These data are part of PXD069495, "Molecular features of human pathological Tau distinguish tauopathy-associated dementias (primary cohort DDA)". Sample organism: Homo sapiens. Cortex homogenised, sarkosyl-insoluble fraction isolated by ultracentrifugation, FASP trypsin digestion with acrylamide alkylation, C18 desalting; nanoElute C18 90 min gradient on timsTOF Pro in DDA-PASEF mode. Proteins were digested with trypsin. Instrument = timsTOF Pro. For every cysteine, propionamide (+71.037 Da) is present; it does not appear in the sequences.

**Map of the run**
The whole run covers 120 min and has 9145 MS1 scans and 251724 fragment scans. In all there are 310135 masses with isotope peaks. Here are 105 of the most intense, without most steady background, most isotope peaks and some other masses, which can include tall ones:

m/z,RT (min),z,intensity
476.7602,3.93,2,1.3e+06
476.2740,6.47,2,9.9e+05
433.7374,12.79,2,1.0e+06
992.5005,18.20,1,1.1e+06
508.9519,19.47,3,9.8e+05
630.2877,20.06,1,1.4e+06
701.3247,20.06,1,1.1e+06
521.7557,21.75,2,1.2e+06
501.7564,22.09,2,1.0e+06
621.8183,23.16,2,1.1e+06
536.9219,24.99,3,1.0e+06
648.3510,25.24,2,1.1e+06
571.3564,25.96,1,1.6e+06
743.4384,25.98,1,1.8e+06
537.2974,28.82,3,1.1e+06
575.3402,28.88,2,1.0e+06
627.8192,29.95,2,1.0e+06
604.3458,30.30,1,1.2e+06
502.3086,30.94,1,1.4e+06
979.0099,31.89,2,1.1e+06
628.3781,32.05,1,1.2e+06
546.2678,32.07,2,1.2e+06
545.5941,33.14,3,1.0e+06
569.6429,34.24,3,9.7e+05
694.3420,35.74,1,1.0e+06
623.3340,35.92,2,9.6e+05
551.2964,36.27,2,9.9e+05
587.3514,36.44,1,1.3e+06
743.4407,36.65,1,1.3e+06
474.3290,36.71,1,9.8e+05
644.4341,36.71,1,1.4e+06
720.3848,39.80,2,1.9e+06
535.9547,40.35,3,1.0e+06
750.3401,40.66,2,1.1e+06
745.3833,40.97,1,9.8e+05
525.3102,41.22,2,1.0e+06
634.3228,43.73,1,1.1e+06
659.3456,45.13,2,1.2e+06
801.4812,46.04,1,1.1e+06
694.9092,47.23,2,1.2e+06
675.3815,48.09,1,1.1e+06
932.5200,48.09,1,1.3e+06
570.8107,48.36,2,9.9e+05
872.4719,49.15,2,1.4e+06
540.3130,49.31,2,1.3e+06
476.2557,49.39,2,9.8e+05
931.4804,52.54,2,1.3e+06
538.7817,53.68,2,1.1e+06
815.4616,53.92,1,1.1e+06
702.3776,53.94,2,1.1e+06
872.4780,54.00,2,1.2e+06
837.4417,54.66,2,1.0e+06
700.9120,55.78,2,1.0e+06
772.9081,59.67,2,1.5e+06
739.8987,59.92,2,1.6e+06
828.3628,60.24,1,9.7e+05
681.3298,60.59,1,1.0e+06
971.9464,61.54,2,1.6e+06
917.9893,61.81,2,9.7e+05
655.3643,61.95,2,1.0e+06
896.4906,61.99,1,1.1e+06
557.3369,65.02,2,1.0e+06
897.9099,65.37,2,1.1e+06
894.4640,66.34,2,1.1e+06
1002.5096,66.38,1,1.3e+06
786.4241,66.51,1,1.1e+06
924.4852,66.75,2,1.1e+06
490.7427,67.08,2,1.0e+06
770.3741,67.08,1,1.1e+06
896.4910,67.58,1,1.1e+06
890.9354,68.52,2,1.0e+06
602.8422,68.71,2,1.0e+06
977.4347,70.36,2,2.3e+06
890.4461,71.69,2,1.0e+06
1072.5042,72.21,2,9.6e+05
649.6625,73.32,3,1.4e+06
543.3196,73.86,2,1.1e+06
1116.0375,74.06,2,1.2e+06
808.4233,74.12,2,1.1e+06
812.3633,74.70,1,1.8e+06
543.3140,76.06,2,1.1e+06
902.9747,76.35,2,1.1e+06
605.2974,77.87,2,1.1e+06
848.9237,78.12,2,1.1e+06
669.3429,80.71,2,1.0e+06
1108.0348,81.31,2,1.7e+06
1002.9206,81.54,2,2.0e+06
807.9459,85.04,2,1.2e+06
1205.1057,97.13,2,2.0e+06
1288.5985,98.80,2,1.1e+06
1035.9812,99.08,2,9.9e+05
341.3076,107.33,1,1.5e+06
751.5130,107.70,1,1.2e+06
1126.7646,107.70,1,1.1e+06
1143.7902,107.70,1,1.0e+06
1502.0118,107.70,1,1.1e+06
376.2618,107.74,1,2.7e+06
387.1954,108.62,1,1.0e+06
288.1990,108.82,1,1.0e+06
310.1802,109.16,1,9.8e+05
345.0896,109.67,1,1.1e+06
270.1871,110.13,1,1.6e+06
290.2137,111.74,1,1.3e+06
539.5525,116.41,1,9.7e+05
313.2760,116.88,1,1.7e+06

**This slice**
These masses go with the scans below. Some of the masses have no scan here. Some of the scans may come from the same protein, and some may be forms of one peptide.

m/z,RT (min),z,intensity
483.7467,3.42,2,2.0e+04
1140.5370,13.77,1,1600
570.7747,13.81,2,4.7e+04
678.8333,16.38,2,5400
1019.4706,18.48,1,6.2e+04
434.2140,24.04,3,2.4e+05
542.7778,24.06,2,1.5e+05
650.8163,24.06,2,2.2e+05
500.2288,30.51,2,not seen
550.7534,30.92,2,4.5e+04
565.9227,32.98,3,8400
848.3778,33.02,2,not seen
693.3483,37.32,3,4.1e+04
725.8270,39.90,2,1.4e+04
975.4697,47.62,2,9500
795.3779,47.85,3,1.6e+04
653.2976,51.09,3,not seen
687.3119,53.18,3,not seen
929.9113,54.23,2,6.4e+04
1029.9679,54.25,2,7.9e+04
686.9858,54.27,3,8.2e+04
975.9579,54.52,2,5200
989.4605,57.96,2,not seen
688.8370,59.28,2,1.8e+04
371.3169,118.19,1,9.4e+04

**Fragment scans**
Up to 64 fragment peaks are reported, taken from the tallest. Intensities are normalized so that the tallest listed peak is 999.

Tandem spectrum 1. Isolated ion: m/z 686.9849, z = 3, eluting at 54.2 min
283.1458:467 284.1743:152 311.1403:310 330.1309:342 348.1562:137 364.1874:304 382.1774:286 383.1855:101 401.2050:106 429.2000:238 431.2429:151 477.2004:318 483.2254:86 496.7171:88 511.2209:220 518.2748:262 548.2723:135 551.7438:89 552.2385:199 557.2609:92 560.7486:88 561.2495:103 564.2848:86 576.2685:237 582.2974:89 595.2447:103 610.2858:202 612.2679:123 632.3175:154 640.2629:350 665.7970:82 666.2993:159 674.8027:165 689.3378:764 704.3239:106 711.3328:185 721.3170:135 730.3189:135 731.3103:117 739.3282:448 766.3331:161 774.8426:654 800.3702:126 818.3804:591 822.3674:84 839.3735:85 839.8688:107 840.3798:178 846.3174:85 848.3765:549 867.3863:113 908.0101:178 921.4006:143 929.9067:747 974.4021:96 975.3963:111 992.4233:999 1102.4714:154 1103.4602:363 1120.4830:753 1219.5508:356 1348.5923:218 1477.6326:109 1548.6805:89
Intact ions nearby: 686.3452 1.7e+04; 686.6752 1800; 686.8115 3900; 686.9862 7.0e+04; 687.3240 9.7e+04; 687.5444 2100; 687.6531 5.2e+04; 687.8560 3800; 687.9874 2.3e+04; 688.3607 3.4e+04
Interpreted peaks: 284.1743: y2; 431.2429: y3; 518.2748: y4; 632.3175: y5; 689.3378: y6; 818.3804: y7; 992.4233: y8; 496.7171: y8^2+; 1120.4830: y9; 560.7486: y9^2+; 1219.5508: y10; 610.2858: y10^2+; 1348.5923: y11; 674.8027: y11^2+; 1477.6326: y12; 739.3282: y12^2+; 1548.6805: y13; 774.8426: y13^2+; 848.3765: y14^2+; 929.9067: y15^2+; 364.1874: b3; 582.2974: b5; 711.3328: b6; 840.3798: b7; 800.3702: y7-H2O; 974.4021: y8-H2O; 975.3963: y8-NH3; 1102.4714: y9-H2O; 1103.4602: y9-NH3; 551.7438: y9-H2O^2+; 552.2385: y9-NH3^2+; 665.7970: y11-H2O^2+; 666.2993: y11-NH3^2+; 730.3189: y12-H2O^2+; 766.3331: y13-NH3^2+; 839.3735: y14-H2O^2+; 839.8688: y14-NH3^2+; 921.4006: y15-NH3^2+; 564.2848: b5-H2O; 822.3674: b7-H2O; 283.1458: internal YF-CO; 311.1403: internal YF; 330.1309: internal AEE; 348.1562: internal FAE; 382.1774: internal YFA; 429.2000: internal AEEV; 477.2004: internal FAEE; 511.2209: internal YFAE; 561.2495: y9^2+ 13C
Sequences that fit:
  TVYFAEEVQCEGNSFHK [almost certain]
Protein: Cysteine and glycine-rich protein 1 (CSRP1, P21291)

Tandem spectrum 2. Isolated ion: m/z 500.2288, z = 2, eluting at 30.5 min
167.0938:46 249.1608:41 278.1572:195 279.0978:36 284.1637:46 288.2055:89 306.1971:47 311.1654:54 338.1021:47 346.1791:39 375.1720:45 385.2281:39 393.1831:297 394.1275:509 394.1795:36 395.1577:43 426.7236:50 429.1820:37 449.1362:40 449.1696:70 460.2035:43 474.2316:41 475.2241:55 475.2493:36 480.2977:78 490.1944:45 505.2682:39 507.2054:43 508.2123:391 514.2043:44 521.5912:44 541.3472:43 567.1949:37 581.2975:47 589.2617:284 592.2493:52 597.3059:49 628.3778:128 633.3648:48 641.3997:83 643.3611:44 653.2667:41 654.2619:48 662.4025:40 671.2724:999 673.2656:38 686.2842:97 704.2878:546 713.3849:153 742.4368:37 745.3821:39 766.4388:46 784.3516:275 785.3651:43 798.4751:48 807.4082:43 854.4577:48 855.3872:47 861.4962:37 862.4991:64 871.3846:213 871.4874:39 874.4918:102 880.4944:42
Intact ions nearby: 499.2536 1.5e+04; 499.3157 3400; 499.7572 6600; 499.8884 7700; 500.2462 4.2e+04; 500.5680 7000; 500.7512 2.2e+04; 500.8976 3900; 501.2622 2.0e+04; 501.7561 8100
Interpreted peaks: 278.1572: y2; 393.1831: y3; 508.2123: y4; 671.2724: y5; 784.3516: y6; 871.3846: y7; 375.1720: y3-H2O; 490.1944: y4-H2O; 653.2667: y5-H2O; 311.1654: b3-H2O; 474.2316: b4-H2O; 475.2241: b4-NH3; 589.2617: b5-H2O; 704.2878: b6-H2O; 279.0978: internal YD; 394.1275: internal YDD
Sequences that fit:
  QSIYDDMK [almost certain]
Protein: Excitatory amino acid transporter 2 (SLC1A2, P43004)

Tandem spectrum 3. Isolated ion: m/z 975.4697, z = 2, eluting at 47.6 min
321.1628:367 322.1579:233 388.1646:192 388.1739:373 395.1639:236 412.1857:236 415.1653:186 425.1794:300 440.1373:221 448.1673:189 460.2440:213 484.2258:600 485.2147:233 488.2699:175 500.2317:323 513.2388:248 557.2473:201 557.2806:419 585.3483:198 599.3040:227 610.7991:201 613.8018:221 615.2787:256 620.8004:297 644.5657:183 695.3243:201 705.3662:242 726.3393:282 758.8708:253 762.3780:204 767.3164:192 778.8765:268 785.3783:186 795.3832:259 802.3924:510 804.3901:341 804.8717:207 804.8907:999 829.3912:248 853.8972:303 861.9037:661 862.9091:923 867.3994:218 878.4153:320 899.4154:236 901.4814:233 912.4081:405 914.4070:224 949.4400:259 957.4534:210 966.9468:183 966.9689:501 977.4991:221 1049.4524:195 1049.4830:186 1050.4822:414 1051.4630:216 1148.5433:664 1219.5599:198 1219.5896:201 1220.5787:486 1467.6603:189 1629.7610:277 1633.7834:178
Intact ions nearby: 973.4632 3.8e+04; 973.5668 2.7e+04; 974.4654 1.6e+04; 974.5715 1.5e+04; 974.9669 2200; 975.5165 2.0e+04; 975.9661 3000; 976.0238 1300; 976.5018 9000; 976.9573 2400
Interpreted peaks: 321.1628: y2; 484.2258: y3; 726.3393: y5; 912.4081: y7; 1049.4830: y8; 1148.5433: y9; 1219.5896: y10; 804.3901: y14^2+; 861.9037: y15^2+; 802.3924: b8; 1629.7610: b15; 795.3832: y14-H2O^2+; 412.1857: b4-H2O; 513.2388: b5-H2O; 785.3783: b8-NH3; 966.9468: p-NH3^2+
Sequences that fit:
  NLDSTTVAVHGEEIYCK [almost certain]
Protein: Cysteine and glycine-rich protein 1 (CSRP1, P21291)

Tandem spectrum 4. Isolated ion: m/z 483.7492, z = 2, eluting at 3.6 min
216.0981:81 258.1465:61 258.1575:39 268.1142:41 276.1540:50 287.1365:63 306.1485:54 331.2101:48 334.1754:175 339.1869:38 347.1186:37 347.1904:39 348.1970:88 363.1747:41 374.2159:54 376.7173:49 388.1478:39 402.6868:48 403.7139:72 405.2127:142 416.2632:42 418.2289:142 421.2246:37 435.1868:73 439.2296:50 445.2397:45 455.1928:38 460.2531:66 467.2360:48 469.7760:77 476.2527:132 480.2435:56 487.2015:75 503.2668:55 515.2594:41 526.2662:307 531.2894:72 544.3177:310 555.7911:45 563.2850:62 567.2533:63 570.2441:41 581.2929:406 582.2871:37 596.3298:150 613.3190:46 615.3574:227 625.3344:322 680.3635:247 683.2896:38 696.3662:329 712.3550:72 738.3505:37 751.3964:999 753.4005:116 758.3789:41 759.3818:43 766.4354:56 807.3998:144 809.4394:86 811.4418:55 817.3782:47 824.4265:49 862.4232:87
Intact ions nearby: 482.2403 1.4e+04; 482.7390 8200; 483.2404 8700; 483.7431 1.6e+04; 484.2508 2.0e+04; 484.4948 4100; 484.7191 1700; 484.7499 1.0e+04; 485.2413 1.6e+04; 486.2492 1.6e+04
Interpreted peaks: 276.1540: y2; 347.1904: y3; 418.2289: y4; 581.2929: y5; 680.3635: y6; 751.3964: y7; 216.0981: b2; 287.1365: b3; 258.1465: y2-H2O; 563.2850: y5-H2O; 862.4232: y8-NH3; 334.1754: internal AVY; 405.2127: internal AVYA; 435.1868: internal YAAE
Sequences that fit:
  SQAVYAAEK [almost certain]
Protein: Cysteine and glycine-rich protein 1 (CSRP1, P21291)

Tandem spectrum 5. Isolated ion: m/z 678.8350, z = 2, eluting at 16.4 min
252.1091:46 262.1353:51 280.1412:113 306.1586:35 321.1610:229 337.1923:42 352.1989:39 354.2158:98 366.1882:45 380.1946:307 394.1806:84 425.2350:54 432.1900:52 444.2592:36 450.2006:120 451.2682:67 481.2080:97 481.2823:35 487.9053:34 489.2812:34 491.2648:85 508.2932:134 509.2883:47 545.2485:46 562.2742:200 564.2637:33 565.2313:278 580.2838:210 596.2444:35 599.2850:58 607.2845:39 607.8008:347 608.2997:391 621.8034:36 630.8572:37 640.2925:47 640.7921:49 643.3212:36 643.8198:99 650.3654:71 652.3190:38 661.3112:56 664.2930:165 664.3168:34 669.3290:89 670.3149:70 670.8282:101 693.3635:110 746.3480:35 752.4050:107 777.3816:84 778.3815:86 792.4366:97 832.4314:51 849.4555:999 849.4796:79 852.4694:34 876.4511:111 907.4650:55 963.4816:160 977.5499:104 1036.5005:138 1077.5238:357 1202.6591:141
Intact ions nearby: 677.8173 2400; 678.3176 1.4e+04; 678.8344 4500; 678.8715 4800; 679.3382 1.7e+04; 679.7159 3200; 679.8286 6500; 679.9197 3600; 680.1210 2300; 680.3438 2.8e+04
Interpreted peaks: 321.1610: y2; 450.2006: y3; 565.2313: y4; 664.2930: y5; 777.3816: y6; 876.4511: y7; 963.4816: y8; 1077.5238: y9; 607.8008: y10^2+; 643.3212: y11^2+; 280.1412: b3; 394.1806: b4; 481.2080: b5; 580.2838: b6; 693.3635: b7; 792.4366: b8; 907.4650: b9; 1036.5005: b10; 432.1900: y3-H2O; 380.1946: y6-H2O^2+; 599.2850: y10-NH3^2+; 562.2742: b6-H2O; 366.1882: a4; 670.3149: p-NH3^2+; 252.1091: internal HN; 608.2997: y10^2+ 13C
Sequences that fit:
  AAHNSVIVDECK [almost certain]
Protein: Excitatory amino acid transporter 2 (SLC1A2, P43004)

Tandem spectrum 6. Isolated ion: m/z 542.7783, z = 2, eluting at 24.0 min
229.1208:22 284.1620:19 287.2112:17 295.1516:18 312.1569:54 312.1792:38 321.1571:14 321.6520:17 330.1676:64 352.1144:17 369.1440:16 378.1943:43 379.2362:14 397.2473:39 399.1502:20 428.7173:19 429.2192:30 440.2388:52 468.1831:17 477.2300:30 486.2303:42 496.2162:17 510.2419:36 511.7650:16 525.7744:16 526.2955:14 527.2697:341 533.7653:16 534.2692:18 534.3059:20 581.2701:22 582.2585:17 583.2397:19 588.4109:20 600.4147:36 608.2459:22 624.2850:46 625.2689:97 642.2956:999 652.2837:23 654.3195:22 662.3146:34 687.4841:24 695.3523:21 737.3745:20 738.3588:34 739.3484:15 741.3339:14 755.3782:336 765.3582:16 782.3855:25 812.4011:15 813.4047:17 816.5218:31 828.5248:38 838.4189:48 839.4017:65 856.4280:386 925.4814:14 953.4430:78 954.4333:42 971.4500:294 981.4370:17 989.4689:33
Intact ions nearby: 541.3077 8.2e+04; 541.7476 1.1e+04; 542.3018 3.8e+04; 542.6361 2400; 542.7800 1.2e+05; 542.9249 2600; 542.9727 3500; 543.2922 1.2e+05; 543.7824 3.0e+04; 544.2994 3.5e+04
Interpreted peaks: 312.1792: y2; 440.2388: y3; 527.2697: y4; 642.2956: y5; 321.6520: y5^2+; 755.3782: y6; 378.1943: y6^2+; 856.4280: y7; 428.7173: y7^2+; 971.4500: y8; 486.2303: y8^2+; 229.1208: b2; 330.1676: b3; 295.1516: y2-NH3; 510.2419: y4-NH3; 624.2850: y5-H2O; 625.2689: y5-NH3; 737.3745: y6-H2O; 738.3588: y6-NH3; 838.4189: y7-H2O; 839.4017: y7-NH3; 953.4430: y8-H2O; 954.4333: y8-NH3; 477.2300: y8-H2O^2+; 312.1569: b3-H2O; 533.7653: p-H2O^2+; 534.2692: p-NH3^2+; 468.1831: internal DSQH
Sequences that fit:
  LDTIDSQHR [almost certain]
Protein: Excitatory amino acid transporter 2 (SLC1A2, P43004)

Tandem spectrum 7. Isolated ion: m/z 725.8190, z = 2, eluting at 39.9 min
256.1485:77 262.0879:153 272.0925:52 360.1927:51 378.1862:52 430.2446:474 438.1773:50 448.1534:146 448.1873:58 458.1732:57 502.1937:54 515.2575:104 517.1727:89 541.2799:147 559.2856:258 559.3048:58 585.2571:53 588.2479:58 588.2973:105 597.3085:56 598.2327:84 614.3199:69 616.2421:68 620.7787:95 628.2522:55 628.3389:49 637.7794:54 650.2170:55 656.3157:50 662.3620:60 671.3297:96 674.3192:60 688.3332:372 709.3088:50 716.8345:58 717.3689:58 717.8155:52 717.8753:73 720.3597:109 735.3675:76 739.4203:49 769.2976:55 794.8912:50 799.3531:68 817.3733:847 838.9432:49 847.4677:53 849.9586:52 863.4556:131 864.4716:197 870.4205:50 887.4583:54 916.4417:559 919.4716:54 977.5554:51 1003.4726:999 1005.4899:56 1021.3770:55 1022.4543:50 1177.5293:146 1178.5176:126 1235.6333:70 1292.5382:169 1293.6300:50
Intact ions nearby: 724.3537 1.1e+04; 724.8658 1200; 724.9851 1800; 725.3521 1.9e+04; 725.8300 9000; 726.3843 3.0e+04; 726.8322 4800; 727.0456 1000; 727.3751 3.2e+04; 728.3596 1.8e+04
Interpreted peaks: 430.2446: y3; 559.2856: y4; 688.3332: y5; 817.3733: y6; 916.4417: y7; 1003.4726: y8; 1177.5293: y9; 1292.5382: y10; 448.1534: b4; 1021.3770: b9; 541.2799: y4-H2O; 799.3531: y6-H2O; 637.7794: y10-H2O^2+; 517.1727: b5-H2O; 616.2421: b6-H2O; 262.0879: internal CS
Sequences that fit:
  SADCSVEEEPWK [almost certain]
Protein: Excitatory amino acid transporter 2 (SLC1A2, P43004)

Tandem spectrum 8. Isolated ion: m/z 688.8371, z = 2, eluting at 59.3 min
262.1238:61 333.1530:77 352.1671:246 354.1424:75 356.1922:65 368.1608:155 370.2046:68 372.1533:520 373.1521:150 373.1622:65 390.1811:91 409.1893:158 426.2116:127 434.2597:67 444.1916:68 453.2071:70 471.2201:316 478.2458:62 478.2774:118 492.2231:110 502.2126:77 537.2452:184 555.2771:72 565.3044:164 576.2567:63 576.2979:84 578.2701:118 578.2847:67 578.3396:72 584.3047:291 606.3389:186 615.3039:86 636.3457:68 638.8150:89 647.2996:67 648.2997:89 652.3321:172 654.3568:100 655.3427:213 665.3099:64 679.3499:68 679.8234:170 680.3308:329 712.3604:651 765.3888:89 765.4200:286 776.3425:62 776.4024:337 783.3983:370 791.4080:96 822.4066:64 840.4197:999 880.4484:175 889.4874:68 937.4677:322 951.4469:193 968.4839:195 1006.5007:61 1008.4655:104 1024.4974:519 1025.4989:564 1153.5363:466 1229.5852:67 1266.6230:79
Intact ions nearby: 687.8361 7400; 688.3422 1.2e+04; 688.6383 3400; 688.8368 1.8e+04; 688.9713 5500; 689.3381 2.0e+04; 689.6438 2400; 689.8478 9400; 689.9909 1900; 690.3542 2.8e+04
Interpreted peaks: 372.1533: y3; 471.2201: y4; 584.3047: y5; 655.3427: y6; 712.3604: y7; 783.3983: y8; 840.4197: y9; 968.4839: y10; 1025.4989: y11; 352.1671: b3; 409.1893: b4; 537.2452: b5; 665.3099: b7; 1229.5852: b13; 615.3039: b13^2+; 354.1424: y3-H2O; 453.2071: y4-H2O; 765.3888: y8-H2O; 822.4066: y9-H2O; 951.4469: y10-NH3; 1008.4655: y11-NH3; 578.2701: y12-NH3^2+; 576.2567: b6-H2O; 647.2996: b7-H2O; 776.3425: b9-NH3; 679.8234: p-H2O^2+; 680.3308: p-NH3^2+; 333.1530: internal FGQ
Sequences that fit:
  FGFGQGAGALVHSE [almost certain]
Protein: Cysteine and glycine-rich protein 1 (CSRP1, P21291)

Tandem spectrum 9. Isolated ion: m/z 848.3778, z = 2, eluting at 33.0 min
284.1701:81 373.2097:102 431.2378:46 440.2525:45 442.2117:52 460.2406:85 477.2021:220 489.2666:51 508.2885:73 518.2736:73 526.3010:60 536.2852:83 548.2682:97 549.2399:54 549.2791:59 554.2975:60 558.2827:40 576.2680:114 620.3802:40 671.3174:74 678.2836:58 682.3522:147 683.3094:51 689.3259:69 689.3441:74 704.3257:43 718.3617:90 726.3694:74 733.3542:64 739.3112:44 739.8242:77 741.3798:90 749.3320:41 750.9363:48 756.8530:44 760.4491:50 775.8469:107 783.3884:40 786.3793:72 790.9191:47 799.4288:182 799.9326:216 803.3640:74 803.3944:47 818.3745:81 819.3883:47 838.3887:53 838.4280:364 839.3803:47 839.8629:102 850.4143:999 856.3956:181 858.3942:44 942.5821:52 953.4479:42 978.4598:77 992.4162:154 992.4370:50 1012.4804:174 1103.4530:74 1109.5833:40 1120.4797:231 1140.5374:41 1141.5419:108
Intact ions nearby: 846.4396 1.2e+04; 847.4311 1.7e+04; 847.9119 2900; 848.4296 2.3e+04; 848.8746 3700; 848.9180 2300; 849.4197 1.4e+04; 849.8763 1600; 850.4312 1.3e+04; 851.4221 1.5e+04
Relative to scan 1, this peptide measures about 363.19 Da lighter. Recurring here: scan 1's y2, y3, y4, y6, y7, y8, y9 and y12^2+.
Interpreted peaks: 284.1701: y2; 431.2378: y3; 518.2736: y4; 689.3441: y6; 818.3745: y7; 992.4162: y8; 1120.4797: y9; 739.3112: y12^2+; 477.2021: b4; 576.2680: b5; 704.3257: b6; 671.3174: y6-H2O; 1103.4530: y9-NH3; 548.2682: a5; 839.3803: p-H2O^2+; 839.8629: p-NH3^2+
Sequences that fit:
  FAEEVQCEGNSFHK [almost certain]
Protein: Cysteine and glycine-rich protein 1 (CSRP1, P21291)

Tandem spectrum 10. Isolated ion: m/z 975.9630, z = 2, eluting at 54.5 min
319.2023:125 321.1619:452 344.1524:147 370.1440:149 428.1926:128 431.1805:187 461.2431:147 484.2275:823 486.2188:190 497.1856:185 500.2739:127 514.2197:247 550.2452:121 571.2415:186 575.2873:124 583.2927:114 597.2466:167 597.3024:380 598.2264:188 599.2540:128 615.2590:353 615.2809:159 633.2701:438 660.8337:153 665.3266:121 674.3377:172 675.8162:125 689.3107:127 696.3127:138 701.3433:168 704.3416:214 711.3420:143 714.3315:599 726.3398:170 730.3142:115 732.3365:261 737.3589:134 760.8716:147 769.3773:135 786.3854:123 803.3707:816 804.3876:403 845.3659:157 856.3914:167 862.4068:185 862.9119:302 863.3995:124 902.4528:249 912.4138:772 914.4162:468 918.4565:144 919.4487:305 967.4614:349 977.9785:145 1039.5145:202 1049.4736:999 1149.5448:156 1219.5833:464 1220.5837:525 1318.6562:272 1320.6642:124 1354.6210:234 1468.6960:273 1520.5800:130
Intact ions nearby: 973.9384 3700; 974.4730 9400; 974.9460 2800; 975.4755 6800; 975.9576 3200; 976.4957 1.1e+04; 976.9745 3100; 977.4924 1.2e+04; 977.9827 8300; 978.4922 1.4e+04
Relative to scan 3, the neutral mass is about 0.99 Da heavier. Recurring here: that scan's y2, y3, y5, y7, y8, y10 and y14^2+. Shifted by that mass: scan 3's b8 to 803.3707.
Interpreted peaks: 321.1619: y2; 484.2275: y3; 597.3024: y4; 726.3398: y5; 912.4138: y7; 1049.4736: y8; 1219.5833: y10; 1318.6562: y11; 760.8716: y13^2+; 804.3876: y14^2+; 918.4565: y16^2+; 431.1805: b4; 633.2701: b6; 732.3365: b7; 803.3707: b8; 902.4528: b9; 1039.5145: b10; 1354.6210: b13; 701.3433: y12-H2O^2+; 514.2197: b5-H2O; 615.2590: b6-H2O; 714.3315: b7-H2O; 967.4614: p-NH3^2+; 1220.5837: y10 13C
Sequences that fit:
  N[+0.9840]LDSTTVAVHGEEIYCK [almost certain]
Protein: Cysteine and glycine-rich protein 1 (CSRP1, P21291)

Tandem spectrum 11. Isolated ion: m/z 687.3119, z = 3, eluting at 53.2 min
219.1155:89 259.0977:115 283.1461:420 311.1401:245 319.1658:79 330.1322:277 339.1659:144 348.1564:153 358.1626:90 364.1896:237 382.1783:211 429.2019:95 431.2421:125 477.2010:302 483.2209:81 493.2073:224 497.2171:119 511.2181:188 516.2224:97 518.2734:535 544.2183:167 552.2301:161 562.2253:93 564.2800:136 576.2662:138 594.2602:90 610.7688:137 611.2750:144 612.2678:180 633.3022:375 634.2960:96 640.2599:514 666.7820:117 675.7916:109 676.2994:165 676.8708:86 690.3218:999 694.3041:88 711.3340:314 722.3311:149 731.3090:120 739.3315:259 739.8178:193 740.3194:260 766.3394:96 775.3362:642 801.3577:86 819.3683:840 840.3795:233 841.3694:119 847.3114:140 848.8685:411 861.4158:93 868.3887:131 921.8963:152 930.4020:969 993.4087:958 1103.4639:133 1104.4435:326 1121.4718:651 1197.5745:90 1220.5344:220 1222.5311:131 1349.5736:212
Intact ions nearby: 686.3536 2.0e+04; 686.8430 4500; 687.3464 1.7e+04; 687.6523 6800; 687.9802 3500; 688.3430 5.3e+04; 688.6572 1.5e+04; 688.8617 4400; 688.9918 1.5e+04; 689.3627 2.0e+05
Against scan 1, this peptide measures about 0.98 Da heavier. Shared peaks include that scan's b3, b6, b7, y3 and y4. Shifted by that mass: that scan's y5 to 633.3022, y6 to 690.3218, y7 to 819.3683, y8 to 993.4087, y9 to 1121.4718.
Interpreted peaks: 431.2421: y3; 518.2734: y4; 633.3022: y5; 690.3218: y6; 819.3683: y7; 993.4087: y8; 1121.4718: y9; 1220.5344: y10; 610.7688: y10^2+; 1349.5736: y11; 739.8178: y12^2+; 775.3362: y13^2+; 848.8685: y14^2+; 930.4020: y15^2+; 364.1896: b3; 711.3340: b6; 840.3795: b7; 801.3577: y7-H2O; 1103.4639: y9-H2O; 1104.4435: y9-NH3; 552.2301: y9-H2O^2+; 666.7820: y11-NH3^2+; 731.3090: y12-NH3^2+; 766.3394: y13-H2O^2+; 921.8963: y15-NH3^2+; 564.2800: b5-H2O; 219.1155: internal FA; 283.1461: internal YF-CO; 311.1401: internal YF; 330.1322: internal AEE; 348.1564: internal FAE; 358.1626: internal EEV; 382.1783: internal YFA; 429.2019: internal AEEV; 477.2010: internal FAEE; 511.2181: internal YFAE; 611.2750: y10^2+ 13C; 740.3194: y12^2+ 13C
Sequences that fit:
  TVYFAEEVQCEGN[+0.9840]SFHK [almost certain]
Protein: Cysteine and glycine-rich protein 1 (CSRP1, P21291)

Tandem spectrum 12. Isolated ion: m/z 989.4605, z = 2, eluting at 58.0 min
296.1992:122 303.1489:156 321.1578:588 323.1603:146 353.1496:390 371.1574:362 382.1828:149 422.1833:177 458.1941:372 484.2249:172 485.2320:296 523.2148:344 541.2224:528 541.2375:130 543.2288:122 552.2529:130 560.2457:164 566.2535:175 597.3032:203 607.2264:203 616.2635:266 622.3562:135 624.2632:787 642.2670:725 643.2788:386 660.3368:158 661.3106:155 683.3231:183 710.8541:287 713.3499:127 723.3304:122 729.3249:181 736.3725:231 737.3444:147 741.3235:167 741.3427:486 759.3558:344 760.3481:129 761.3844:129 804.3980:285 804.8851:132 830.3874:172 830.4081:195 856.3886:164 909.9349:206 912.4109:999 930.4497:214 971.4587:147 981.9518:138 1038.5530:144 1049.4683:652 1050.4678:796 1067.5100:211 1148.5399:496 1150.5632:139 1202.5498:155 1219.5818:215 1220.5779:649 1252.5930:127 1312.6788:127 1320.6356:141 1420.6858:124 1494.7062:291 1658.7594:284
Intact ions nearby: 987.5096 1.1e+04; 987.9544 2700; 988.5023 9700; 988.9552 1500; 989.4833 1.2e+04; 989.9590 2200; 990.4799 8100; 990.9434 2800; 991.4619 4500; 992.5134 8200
Against scan 3, the neutral mass is about 27.98 Da heavier. Shared peaks include scan 3's y2, y3, y7, y8, y9, y10 and y14^2+. Shifted by that mass: scan 3's b8 to 830.3874.
Interpreted peaks: 321.1578: y2; 484.2249: y3; 597.3032: y4; 912.4109: y7; 1049.4683: y8; 1148.5399: y9; 1219.5818: y10; 804.3980: y14^2+; 371.1574: b3; 458.1941: b4; 759.3558: b7; 830.3874: b8; 1252.5930: b12; 1494.7062: b14; 303.1489: y2-H2O; 566.2535: y9-NH3^2+; 1202.5498: y10-NH3; 909.9349: y16-NH3^2+; 353.1496: b3-H2O; 541.2224: b5-H2O; 642.2670: b6-H2O; 741.3427: b7-H2O; 1050.4678: y8 13C
Sequences that fit:
  [+27.9949]-NLDSTTVAVHGEEIYCK [highly likely]
Protein: Cysteine and glycine-rich protein 1 (CSRP1, P21291)

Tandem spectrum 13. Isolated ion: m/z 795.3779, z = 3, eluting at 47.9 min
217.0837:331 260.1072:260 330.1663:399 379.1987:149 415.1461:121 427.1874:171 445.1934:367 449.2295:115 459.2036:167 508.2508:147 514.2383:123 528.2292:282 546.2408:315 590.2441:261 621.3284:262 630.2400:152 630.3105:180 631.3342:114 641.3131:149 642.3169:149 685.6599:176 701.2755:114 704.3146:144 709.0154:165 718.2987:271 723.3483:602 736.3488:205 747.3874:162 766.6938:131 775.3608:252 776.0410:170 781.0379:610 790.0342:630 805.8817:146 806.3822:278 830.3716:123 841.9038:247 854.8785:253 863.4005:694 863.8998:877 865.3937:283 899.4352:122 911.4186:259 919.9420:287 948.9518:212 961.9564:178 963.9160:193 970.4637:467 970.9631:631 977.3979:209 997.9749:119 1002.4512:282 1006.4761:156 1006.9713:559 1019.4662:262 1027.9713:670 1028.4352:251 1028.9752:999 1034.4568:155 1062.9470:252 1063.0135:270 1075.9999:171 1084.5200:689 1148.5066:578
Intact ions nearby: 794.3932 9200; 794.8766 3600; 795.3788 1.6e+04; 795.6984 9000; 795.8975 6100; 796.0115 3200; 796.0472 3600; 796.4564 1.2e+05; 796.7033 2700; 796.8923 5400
Interpreted peaks: 379.1987: y3; 508.2508: y4; 621.3284: y5; 736.3488: y6; 865.3937: y7; 1002.4512: y8; 805.8817: y13^2+; 863.4005: y14^2+; 919.9420: y15^2+; 970.4637: y16^2+; 1027.9713: y17^2+; 1084.5200: y18^2+; 723.3483: y18^3+; 217.0837: b2; 330.1663: b3; 445.1934: b4; 546.2408: b5; 854.8785: y14-NH3^2+; 911.4186: y15-NH3^2+; 961.9564: y16-NH3^2+; 1019.4662: y17-NH3^2+; 1075.9999: y18-NH3^2+; 427.1874: b4-H2O; 528.2292: b5-H2O; 641.3131: b6-H2O; 806.3822: y13^2+ 13C; 863.8998: y14^2+ 13C; 970.9631: y16^2+ 13C
Sequences that fit:
  SELDTIDSQHR[+0.9840]VHEDIEMTK [about even]
  SELDTIDSQ[+0.9840]HRVHEDIEMTK [about even]
Protein: Excitatory amino acid transporter 2 (SLC1A2, P43004)

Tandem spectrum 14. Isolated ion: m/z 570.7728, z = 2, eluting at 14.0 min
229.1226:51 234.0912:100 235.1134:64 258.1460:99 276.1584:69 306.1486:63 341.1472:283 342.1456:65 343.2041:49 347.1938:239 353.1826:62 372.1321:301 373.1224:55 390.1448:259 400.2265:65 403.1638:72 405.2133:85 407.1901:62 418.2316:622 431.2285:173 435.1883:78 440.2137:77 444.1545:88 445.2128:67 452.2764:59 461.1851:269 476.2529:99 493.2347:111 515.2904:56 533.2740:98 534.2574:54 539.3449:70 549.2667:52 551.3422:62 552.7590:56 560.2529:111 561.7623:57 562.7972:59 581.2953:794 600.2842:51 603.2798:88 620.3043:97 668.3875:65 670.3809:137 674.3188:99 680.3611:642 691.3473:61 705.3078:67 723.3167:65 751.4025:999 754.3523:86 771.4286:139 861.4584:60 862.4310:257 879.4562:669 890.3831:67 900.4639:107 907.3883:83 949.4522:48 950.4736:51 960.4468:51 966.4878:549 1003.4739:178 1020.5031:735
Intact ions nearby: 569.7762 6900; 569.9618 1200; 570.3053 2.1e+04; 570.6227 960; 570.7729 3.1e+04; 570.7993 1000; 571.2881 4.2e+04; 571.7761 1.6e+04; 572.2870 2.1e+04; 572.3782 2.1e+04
Against scan 4, the neutral mass is about 174.05 Da heavier. Recurring here: scan 4's y2, y3, y4, y5, y6 and y7. Shifted by that mass: that scan's b2 to 390.1448 (b3 here), b3 to 461.1851 (b4 here).
Interpreted peaks: 276.1584: y2; 347.1938: y3; 418.2316: y4; 581.2953: y5; 680.3611: y6; 751.4025: y7; 879.4562: y8; 966.4878: y9; 390.1448: b3; 461.1851: b4; 560.2529: b5; 723.3167: b6; 258.1460: y2-H2O; 400.2265: y4-H2O; 861.4584: y8-H2O; 862.4310: y8-NH3; 431.2285: y8-H2O^2+; 372.1321: b3-H2O; 373.1224: b3-NH3; 444.1545: b4-NH3; 705.3078: b6-H2O; 234.0912: a2; 561.7623: p-H2O^2+; 306.1486: internal YAA; 405.2133: internal AVYA; 435.1883: internal YAAE
Sequences that fit:
  CSQAVYAAEK [almost certain]
Protein: Cysteine and glycine-rich protein 1 (CSRP1, P21291)

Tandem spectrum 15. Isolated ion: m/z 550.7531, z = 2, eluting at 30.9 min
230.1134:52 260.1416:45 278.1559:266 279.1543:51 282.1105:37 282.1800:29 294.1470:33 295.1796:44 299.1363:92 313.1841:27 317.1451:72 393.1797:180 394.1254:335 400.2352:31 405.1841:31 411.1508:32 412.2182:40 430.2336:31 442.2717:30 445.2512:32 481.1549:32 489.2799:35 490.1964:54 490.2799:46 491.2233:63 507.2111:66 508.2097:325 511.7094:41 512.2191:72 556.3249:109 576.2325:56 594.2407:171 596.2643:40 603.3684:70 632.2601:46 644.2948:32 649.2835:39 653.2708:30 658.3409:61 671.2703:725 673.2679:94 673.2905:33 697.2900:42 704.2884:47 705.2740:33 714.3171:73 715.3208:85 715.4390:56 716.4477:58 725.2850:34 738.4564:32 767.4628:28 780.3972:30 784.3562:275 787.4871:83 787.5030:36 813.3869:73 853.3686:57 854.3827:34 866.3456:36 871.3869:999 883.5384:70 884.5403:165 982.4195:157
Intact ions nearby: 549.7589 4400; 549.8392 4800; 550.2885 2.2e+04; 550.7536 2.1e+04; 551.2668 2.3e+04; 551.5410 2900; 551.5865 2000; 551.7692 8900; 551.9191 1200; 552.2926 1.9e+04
Compared with scan 2, the neutral mass is about 101.05 Da heavier. The peaks in common include scan 2's y2, y3, y4, y5, y6 and y7.
Interpreted peaks: 278.1559: y2; 393.1797: y3; 508.2097: y4; 671.2703: y5; 784.3562: y6; 871.3869: y7; 230.1134: b2; 317.1451: b3; 430.2336: b4; 260.1416: y2-H2O; 490.1964: y4-H2O; 853.3686: y7-H2O; 982.4195: y8-NH3; 491.2233: y8-H2O^2+; 299.1363: b3-H2O; 412.2182: b4-H2O; 394.1254: internal YDD; 507.2111: internal IYDD
Sequences that fit:
  TQSIYDDMK [almost certain]
Protein: Excitatory amino acid transporter 2 (SLC1A2, P43004)

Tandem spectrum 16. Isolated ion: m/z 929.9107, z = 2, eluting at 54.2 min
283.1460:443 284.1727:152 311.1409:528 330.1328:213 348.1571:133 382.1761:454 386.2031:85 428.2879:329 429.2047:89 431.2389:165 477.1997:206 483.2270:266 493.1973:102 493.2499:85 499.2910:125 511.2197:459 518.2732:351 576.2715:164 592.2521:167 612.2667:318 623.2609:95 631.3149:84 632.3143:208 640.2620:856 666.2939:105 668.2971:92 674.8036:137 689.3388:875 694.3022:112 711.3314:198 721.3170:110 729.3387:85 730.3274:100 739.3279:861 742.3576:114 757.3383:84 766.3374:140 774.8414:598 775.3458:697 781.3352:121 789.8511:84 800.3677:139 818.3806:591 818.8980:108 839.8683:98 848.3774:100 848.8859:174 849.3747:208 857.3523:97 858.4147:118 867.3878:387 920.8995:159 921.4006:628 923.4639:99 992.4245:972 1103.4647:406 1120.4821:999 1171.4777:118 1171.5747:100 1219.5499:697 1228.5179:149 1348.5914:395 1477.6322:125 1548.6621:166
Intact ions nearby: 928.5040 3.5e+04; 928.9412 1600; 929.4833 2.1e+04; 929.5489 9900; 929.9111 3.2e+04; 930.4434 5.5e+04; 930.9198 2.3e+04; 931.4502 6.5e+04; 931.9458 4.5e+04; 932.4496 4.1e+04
Against scan 9, the neutral mass is about 163.07 Da heavier. Recurring here: that scan's y2, y3, y4, y6, y7, y8 and y9. Moved by the same mass: scan 9's b4 to 640.2620 (b5 here), b5 to 739.3279 (b6 here), b6 to 867.3878 (b7 here).
Interpreted peaks: 284.1727: y2; 431.2389: y3; 518.2732: y4; 632.3143: y5; 689.3388: y6; 818.3806: y7; 992.4245: y8; 1120.4821: y9; 1219.5499: y10; 1348.5914: y11; 674.8036: y11^2+; 1477.6322: y12; 1548.6621: y13; 774.8414: y13^2+; 848.3774: y14^2+; 311.1409: b2; 382.1761: b3; 511.2197: b4; 640.2620: b5; 739.3279: b6; 867.3878: b7; 800.3677: y7-H2O; 1103.4647: y9-NH3; 666.2939: y11-NH3^2+; 730.3274: y12-H2O^2+; 766.3374: y13-NH3^2+; 839.8683: y14-NH3^2+; 721.3170: b6-H2O; 849.3747: b7-H2O; 283.1460: a2; 483.2270: a4; 612.2667: a5; 711.3314: a6; 920.8995: p-H2O^2+; 921.4006: p-NH3^2+; 348.1571: internal FAE; 477.1997: internal FAEE; 775.3458: y13^2+ 13C; 848.8859: y14^2+ 13C
Sequences that fit:
  YFAEEVQCEGNSFHK [almost certain]
Protein: Cysteine and glycine-rich protein 1 (CSRP1, P21291)

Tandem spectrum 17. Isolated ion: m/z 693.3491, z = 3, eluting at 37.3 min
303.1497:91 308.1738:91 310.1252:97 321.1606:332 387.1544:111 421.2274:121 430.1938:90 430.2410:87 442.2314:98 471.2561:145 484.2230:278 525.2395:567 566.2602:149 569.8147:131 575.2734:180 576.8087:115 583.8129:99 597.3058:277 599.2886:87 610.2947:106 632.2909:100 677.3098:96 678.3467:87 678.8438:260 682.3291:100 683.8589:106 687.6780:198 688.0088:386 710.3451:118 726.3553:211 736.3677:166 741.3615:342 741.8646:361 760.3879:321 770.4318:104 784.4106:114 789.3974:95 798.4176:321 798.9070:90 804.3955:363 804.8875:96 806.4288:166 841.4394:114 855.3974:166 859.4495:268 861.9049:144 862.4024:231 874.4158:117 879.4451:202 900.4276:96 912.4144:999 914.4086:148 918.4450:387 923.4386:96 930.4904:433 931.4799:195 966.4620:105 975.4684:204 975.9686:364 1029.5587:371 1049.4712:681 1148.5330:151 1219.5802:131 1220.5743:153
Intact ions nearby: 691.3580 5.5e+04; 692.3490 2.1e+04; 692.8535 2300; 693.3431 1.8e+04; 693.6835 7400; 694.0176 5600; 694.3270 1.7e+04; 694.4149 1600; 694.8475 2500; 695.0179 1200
Compared with scan 3, this peptide measures about 128.10 Da heavier. Recurring here: that scan's y3, y5, y7, y8, y9, y10, y14^2+ and y15^2+. Shifted by that mass: scan 3's b8 to 930.4904 (b9 here).
Interpreted peaks: 321.1606: y2; 484.2230: y3; 597.3058: y4; 726.3553: y5; 855.3974: y6; 912.4144: y7; 1049.4712: y8; 525.2395: y8^2+; 1148.5330: y9; 1219.5802: y10; 610.2947: y10^2+; 710.3451: y12^2+; 804.3955: y14^2+; 861.9049: y15^2+; 918.4450: y16^2+; 975.4684: y17^2+; 471.2561: b4; 760.3879: b7; 859.4495: b8; 930.4904: b9; 1029.5587: b10; 583.8129: b11^2+; 741.3615: b14^2+; 879.4451: b16^2+; 966.4620: b17^2+; 303.1497: y2-H2O; 566.2602: y9-NH3^2+; 841.4394: b8-H2O; 421.2274: b8-H2O^2+; 789.3974: b15-NH3^2+; 687.6780: p-NH3^3+; 308.1738: internal AVH; 430.1938: internal NLDS; 688.0088: p-NH3^3+ 13C; 741.8646: b14^2+ 13C; 862.4024: y15^2+ 13C; 975.9686: y17^2+ 13C; 1220.5743: y10 13C
Sequences that fit:
  KNLDSTTVAVHGEEIYCK [almost certain]
Protein: Cysteine and glycine-rich protein 1 (CSRP1, P21291)

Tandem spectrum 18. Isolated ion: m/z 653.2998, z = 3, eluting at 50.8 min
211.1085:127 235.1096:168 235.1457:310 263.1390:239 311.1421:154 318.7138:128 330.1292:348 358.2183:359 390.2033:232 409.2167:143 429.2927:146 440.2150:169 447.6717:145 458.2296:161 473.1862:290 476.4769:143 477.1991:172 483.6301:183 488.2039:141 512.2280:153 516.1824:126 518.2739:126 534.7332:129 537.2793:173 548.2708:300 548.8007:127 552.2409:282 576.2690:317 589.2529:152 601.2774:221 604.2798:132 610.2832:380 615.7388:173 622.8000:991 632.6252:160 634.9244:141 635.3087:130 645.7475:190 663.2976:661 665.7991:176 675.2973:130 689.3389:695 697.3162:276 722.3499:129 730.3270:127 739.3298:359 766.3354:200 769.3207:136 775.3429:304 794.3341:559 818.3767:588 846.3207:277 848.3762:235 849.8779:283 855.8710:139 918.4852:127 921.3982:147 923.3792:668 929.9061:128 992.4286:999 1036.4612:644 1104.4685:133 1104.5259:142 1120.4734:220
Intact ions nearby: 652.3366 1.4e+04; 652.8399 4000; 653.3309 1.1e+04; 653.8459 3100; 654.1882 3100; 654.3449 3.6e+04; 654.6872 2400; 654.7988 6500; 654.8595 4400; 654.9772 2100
Relative to scan 16, this peptide measures about 99.07 Da heavier. Recurring here: that scan's y4, y6, y7, y8, y9 and y14^2+. Moved by the same mass: that scan's b4 to 610.2832 (b5 here), b5 to 739.3298 (b6 here).
Interpreted peaks: 518.2739: y4; 689.3389: y6; 818.3767: y7; 992.4286: y8; 1120.4734: y9; 848.3762: y14^2+; 929.9061: y15^2+; 263.1390: b2; 610.2832: b5; 739.3298: b6; 488.2039: y8-NH3^2+; 552.2409: y9-NH3^2+; 601.2774: y10-H2O^2+; 665.7991: y11-H2O^2+; 730.3270: y12-H2O^2+; 766.3354: y13-NH3^2+; 921.3982: y15-NH3^2+; 235.1457: a2; 330.1292: internal AEE; 477.1991: internal FAEE
Sequences that fit:
  VYFAEEVQCEGNSFHK [almost certain]
Protein: Cysteine and glycine-rich protein 1 (CSRP1, P21291)

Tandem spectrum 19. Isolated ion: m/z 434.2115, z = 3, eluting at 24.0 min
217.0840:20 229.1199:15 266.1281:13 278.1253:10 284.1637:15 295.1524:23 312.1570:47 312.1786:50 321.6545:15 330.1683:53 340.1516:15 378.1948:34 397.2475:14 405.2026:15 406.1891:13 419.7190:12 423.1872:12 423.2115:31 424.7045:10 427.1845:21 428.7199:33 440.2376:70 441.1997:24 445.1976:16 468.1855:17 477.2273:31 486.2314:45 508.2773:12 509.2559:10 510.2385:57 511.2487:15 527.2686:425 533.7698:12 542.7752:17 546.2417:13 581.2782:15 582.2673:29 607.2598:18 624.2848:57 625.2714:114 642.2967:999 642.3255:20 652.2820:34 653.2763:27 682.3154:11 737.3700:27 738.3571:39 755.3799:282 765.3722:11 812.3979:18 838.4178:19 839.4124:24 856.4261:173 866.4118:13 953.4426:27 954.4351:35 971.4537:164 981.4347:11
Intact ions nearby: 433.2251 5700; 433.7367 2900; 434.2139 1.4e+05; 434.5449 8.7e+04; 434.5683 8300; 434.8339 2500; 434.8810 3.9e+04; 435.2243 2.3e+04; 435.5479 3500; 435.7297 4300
Relative to scan 6, this peptide measures about 216.07 Da heavier. The two peak together, so the shorter may have broken off the longer in the ion source. The peaks in common include scan 6's y5, y5^2+, y6, y6^2+, y7, y7^2+, y8 and y8^2+. Shifted by that mass: that scan's b2 to 445.1976 (b4 here), b3 to 546.2417 (b5 here).
Interpreted peaks: 312.1786: y2; 440.2376: y3; 527.2686: y4; 642.2967: y5; 321.6545: y5^2+; 755.3799: y6; 378.1948: y6^2+; 856.4261: y7; 428.7199: y7^2+; 971.4537: y8; 486.2314: y8^2+; 542.7752: y9^2+; 405.2026: y10^3+; 217.0840: b2; 330.1683: b3; 445.1976: b4; 546.2417: b5; 295.1524: y2-NH3; 423.2115: y3-NH3; 509.2559: y4-H2O; 510.2385: y4-NH3; 624.2848: y5-H2O; 625.2714: y5-NH3; 737.3700: y6-H2O; 738.3571: y6-NH3; 838.4178: y7-H2O; 839.4124: y7-NH3; 419.7190: y7-H2O^2+; 953.4426: y8-H2O; 954.4351: y8-NH3; 477.2273: y8-H2O^2+; 533.7698: y9-H2O^2+; 312.1570: b3-H2O; 427.1845: b4-H2O; 229.1199: internal LD; 468.1855: internal DSQH
Sequences that fit:
  SELDTIDSQHR [almost certain]
Protein: Excitatory amino acid transporter 2 (SLC1A2, P43004)

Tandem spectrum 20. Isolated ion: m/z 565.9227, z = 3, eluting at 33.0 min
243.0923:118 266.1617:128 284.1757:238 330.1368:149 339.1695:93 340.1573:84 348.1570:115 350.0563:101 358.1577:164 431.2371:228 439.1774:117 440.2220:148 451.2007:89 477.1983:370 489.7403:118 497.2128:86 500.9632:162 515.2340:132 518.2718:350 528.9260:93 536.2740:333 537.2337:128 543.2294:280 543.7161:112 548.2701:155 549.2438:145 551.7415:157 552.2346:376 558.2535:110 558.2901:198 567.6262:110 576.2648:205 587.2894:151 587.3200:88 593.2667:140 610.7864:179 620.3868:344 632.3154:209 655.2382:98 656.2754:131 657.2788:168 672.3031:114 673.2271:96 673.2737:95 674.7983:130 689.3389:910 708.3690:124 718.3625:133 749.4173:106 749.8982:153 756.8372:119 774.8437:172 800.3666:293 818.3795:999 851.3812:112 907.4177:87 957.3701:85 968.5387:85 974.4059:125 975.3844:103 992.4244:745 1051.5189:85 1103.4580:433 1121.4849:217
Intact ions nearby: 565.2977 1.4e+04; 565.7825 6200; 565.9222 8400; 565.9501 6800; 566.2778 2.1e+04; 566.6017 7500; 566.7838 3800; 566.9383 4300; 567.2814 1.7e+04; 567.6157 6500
The same neutral mass as scan 9, at another charge and at about the same time. Recurring here: scan 9's b4, b5, y2, y3, y4, y6, y7 and y8.
Interpreted peaks: 284.1757: y2; 431.2371: y3; 518.2718: y4; 632.3154: y5; 689.3389: y6; 818.3795: y7; 992.4244: y8; 674.7983: y11^2+; 774.8437: y13^2+; 348.1570: b3; 477.1983: b4; 576.2648: b5; 266.1617: y2-H2O; 672.3031: y6-NH3; 800.3666: y7-H2O; 974.4059: y8-H2O; 975.3844: y8-NH3; 1103.4580: y9-NH3; 551.7415: y9-H2O^2+; 552.2346: y9-NH3^2+; 558.2535: b5-H2O; 548.2701: a5
Sequences that fit:
  FAEEVQCEGNSFHK [almost certain]
Protein: Cysteine and glycine-rich protein 1 (CSRP1, P21291)

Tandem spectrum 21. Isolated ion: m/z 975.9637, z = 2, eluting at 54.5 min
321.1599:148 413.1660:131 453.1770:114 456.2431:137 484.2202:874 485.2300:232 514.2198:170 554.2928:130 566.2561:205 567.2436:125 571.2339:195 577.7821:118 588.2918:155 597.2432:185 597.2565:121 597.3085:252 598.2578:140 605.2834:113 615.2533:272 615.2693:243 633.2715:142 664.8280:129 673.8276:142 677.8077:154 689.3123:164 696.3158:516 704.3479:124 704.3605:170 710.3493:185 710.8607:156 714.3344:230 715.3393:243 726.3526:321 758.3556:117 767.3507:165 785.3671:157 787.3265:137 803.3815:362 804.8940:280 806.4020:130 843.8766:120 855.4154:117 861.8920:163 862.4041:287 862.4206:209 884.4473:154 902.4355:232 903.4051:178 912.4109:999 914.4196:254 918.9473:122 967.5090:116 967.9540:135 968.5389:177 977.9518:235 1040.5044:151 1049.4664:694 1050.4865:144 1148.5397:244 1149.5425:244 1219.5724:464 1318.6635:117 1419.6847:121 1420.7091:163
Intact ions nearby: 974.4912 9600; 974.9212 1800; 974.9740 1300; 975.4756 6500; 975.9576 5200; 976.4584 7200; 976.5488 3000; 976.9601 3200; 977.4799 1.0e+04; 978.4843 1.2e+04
Same precursor as scan 10 and at about the same time. Shared peaks include scan 10's y2, y3, y4, y5, y7, y8, y10 and y11.
Interpreted peaks: 321.1599: y2; 484.2202: y3; 597.3085: y4; 726.3526: y5; 912.4109: y7; 1049.4664: y8; 1148.5397: y9; 1219.5724: y10; 1318.6635: y11; 1419.6847: y12; 710.3493: y12^2+; 861.8920: y15^2+; 633.2715: b6; 803.3815: b8; 902.4355: b9; 677.8077: b13^2+; 566.2561: y9-NH3^2+; 413.1660: b4-H2O; 514.2198: b5-H2O; 615.2693: b6-H2O; 714.3344: b7-H2O; 785.3671: b8-H2O; 884.4473: b9-H2O; 1149.5425: y9 13C
Sequences that fit:
  N[+0.9840]LDSTTVAVHGEEIYCK [almost certain]
Protein: Cysteine and glycine-rich protein 1 (CSRP1, P21291)

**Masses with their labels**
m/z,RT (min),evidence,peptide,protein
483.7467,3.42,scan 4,SQAVYAAEK,CSRP1
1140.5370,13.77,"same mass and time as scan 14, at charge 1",CSQAVYAAEK,CSRP1
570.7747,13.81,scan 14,CSQAVYAAEK,CSRP1
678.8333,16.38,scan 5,AAHNSVIVDECK,SLC1A2
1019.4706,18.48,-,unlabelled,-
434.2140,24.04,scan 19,SELDTIDSQHR,SLC1A2
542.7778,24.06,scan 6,LDTIDSQHR,SLC1A2
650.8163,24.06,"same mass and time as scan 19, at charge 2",SELDTIDSQHR,SLC1A2
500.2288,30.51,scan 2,QSIYDDMK,SLC1A2
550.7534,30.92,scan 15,TQSIYDDMK,SLC1A2
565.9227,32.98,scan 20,FAEEVQCEGNSFHK,CSRP1
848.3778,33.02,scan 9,FAEEVQCEGNSFHK,CSRP1
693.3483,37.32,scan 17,KNLDSTTVAVHGEEIYCK,CSRP1
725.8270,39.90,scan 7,SADCSVEEEPWK,SLC1A2
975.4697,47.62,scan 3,NLDSTTVAVHGEEIYCK,CSRP1
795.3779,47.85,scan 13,SELDTIDSQHR[+0.9840]VHEDIEMTK (site uncertain),SLC1A2
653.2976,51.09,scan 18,VYFAEEVQCEGNSFHK,CSRP1
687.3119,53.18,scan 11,TVYFAEEVQCEGN[+0.9840]SFHK,CSRP1
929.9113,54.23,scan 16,YFAEEVQCEGNSFHK,CSRP1
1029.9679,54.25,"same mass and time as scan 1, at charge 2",TVYFAEEVQCEGNSFHK,CSRP1
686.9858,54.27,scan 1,TVYFAEEVQCEGNSFHK,CSRP1
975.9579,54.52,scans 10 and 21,N[+0.9840]LDSTTVAVHGEEIYCK,CSRP1
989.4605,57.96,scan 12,[+27.9949]-NLDSTTVAVHGEEIYCK,CSRP1
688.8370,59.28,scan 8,FGFGQGAGALVHSE,CSRP1
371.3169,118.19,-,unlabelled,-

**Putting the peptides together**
- Scans 1, 3, 4, 8, 9, 10, 11, 12, 14, 16, 17, 18, 20 and 21: 9 peptides of Cysteine and glycine-rich protein 1 (CSRP1, P21291). These scans cover residues 16-32, 42-59, 122-131 and 180-193 of its 193 residues.
- Scans 2, 5, 6, 7, 13, 15 and 19: 7 peptides of Excitatory amino acid transporter 2 (SLC1A2, P43004). These scans cover residues 499-527, 540-551 and 560-571 of its 574 residues.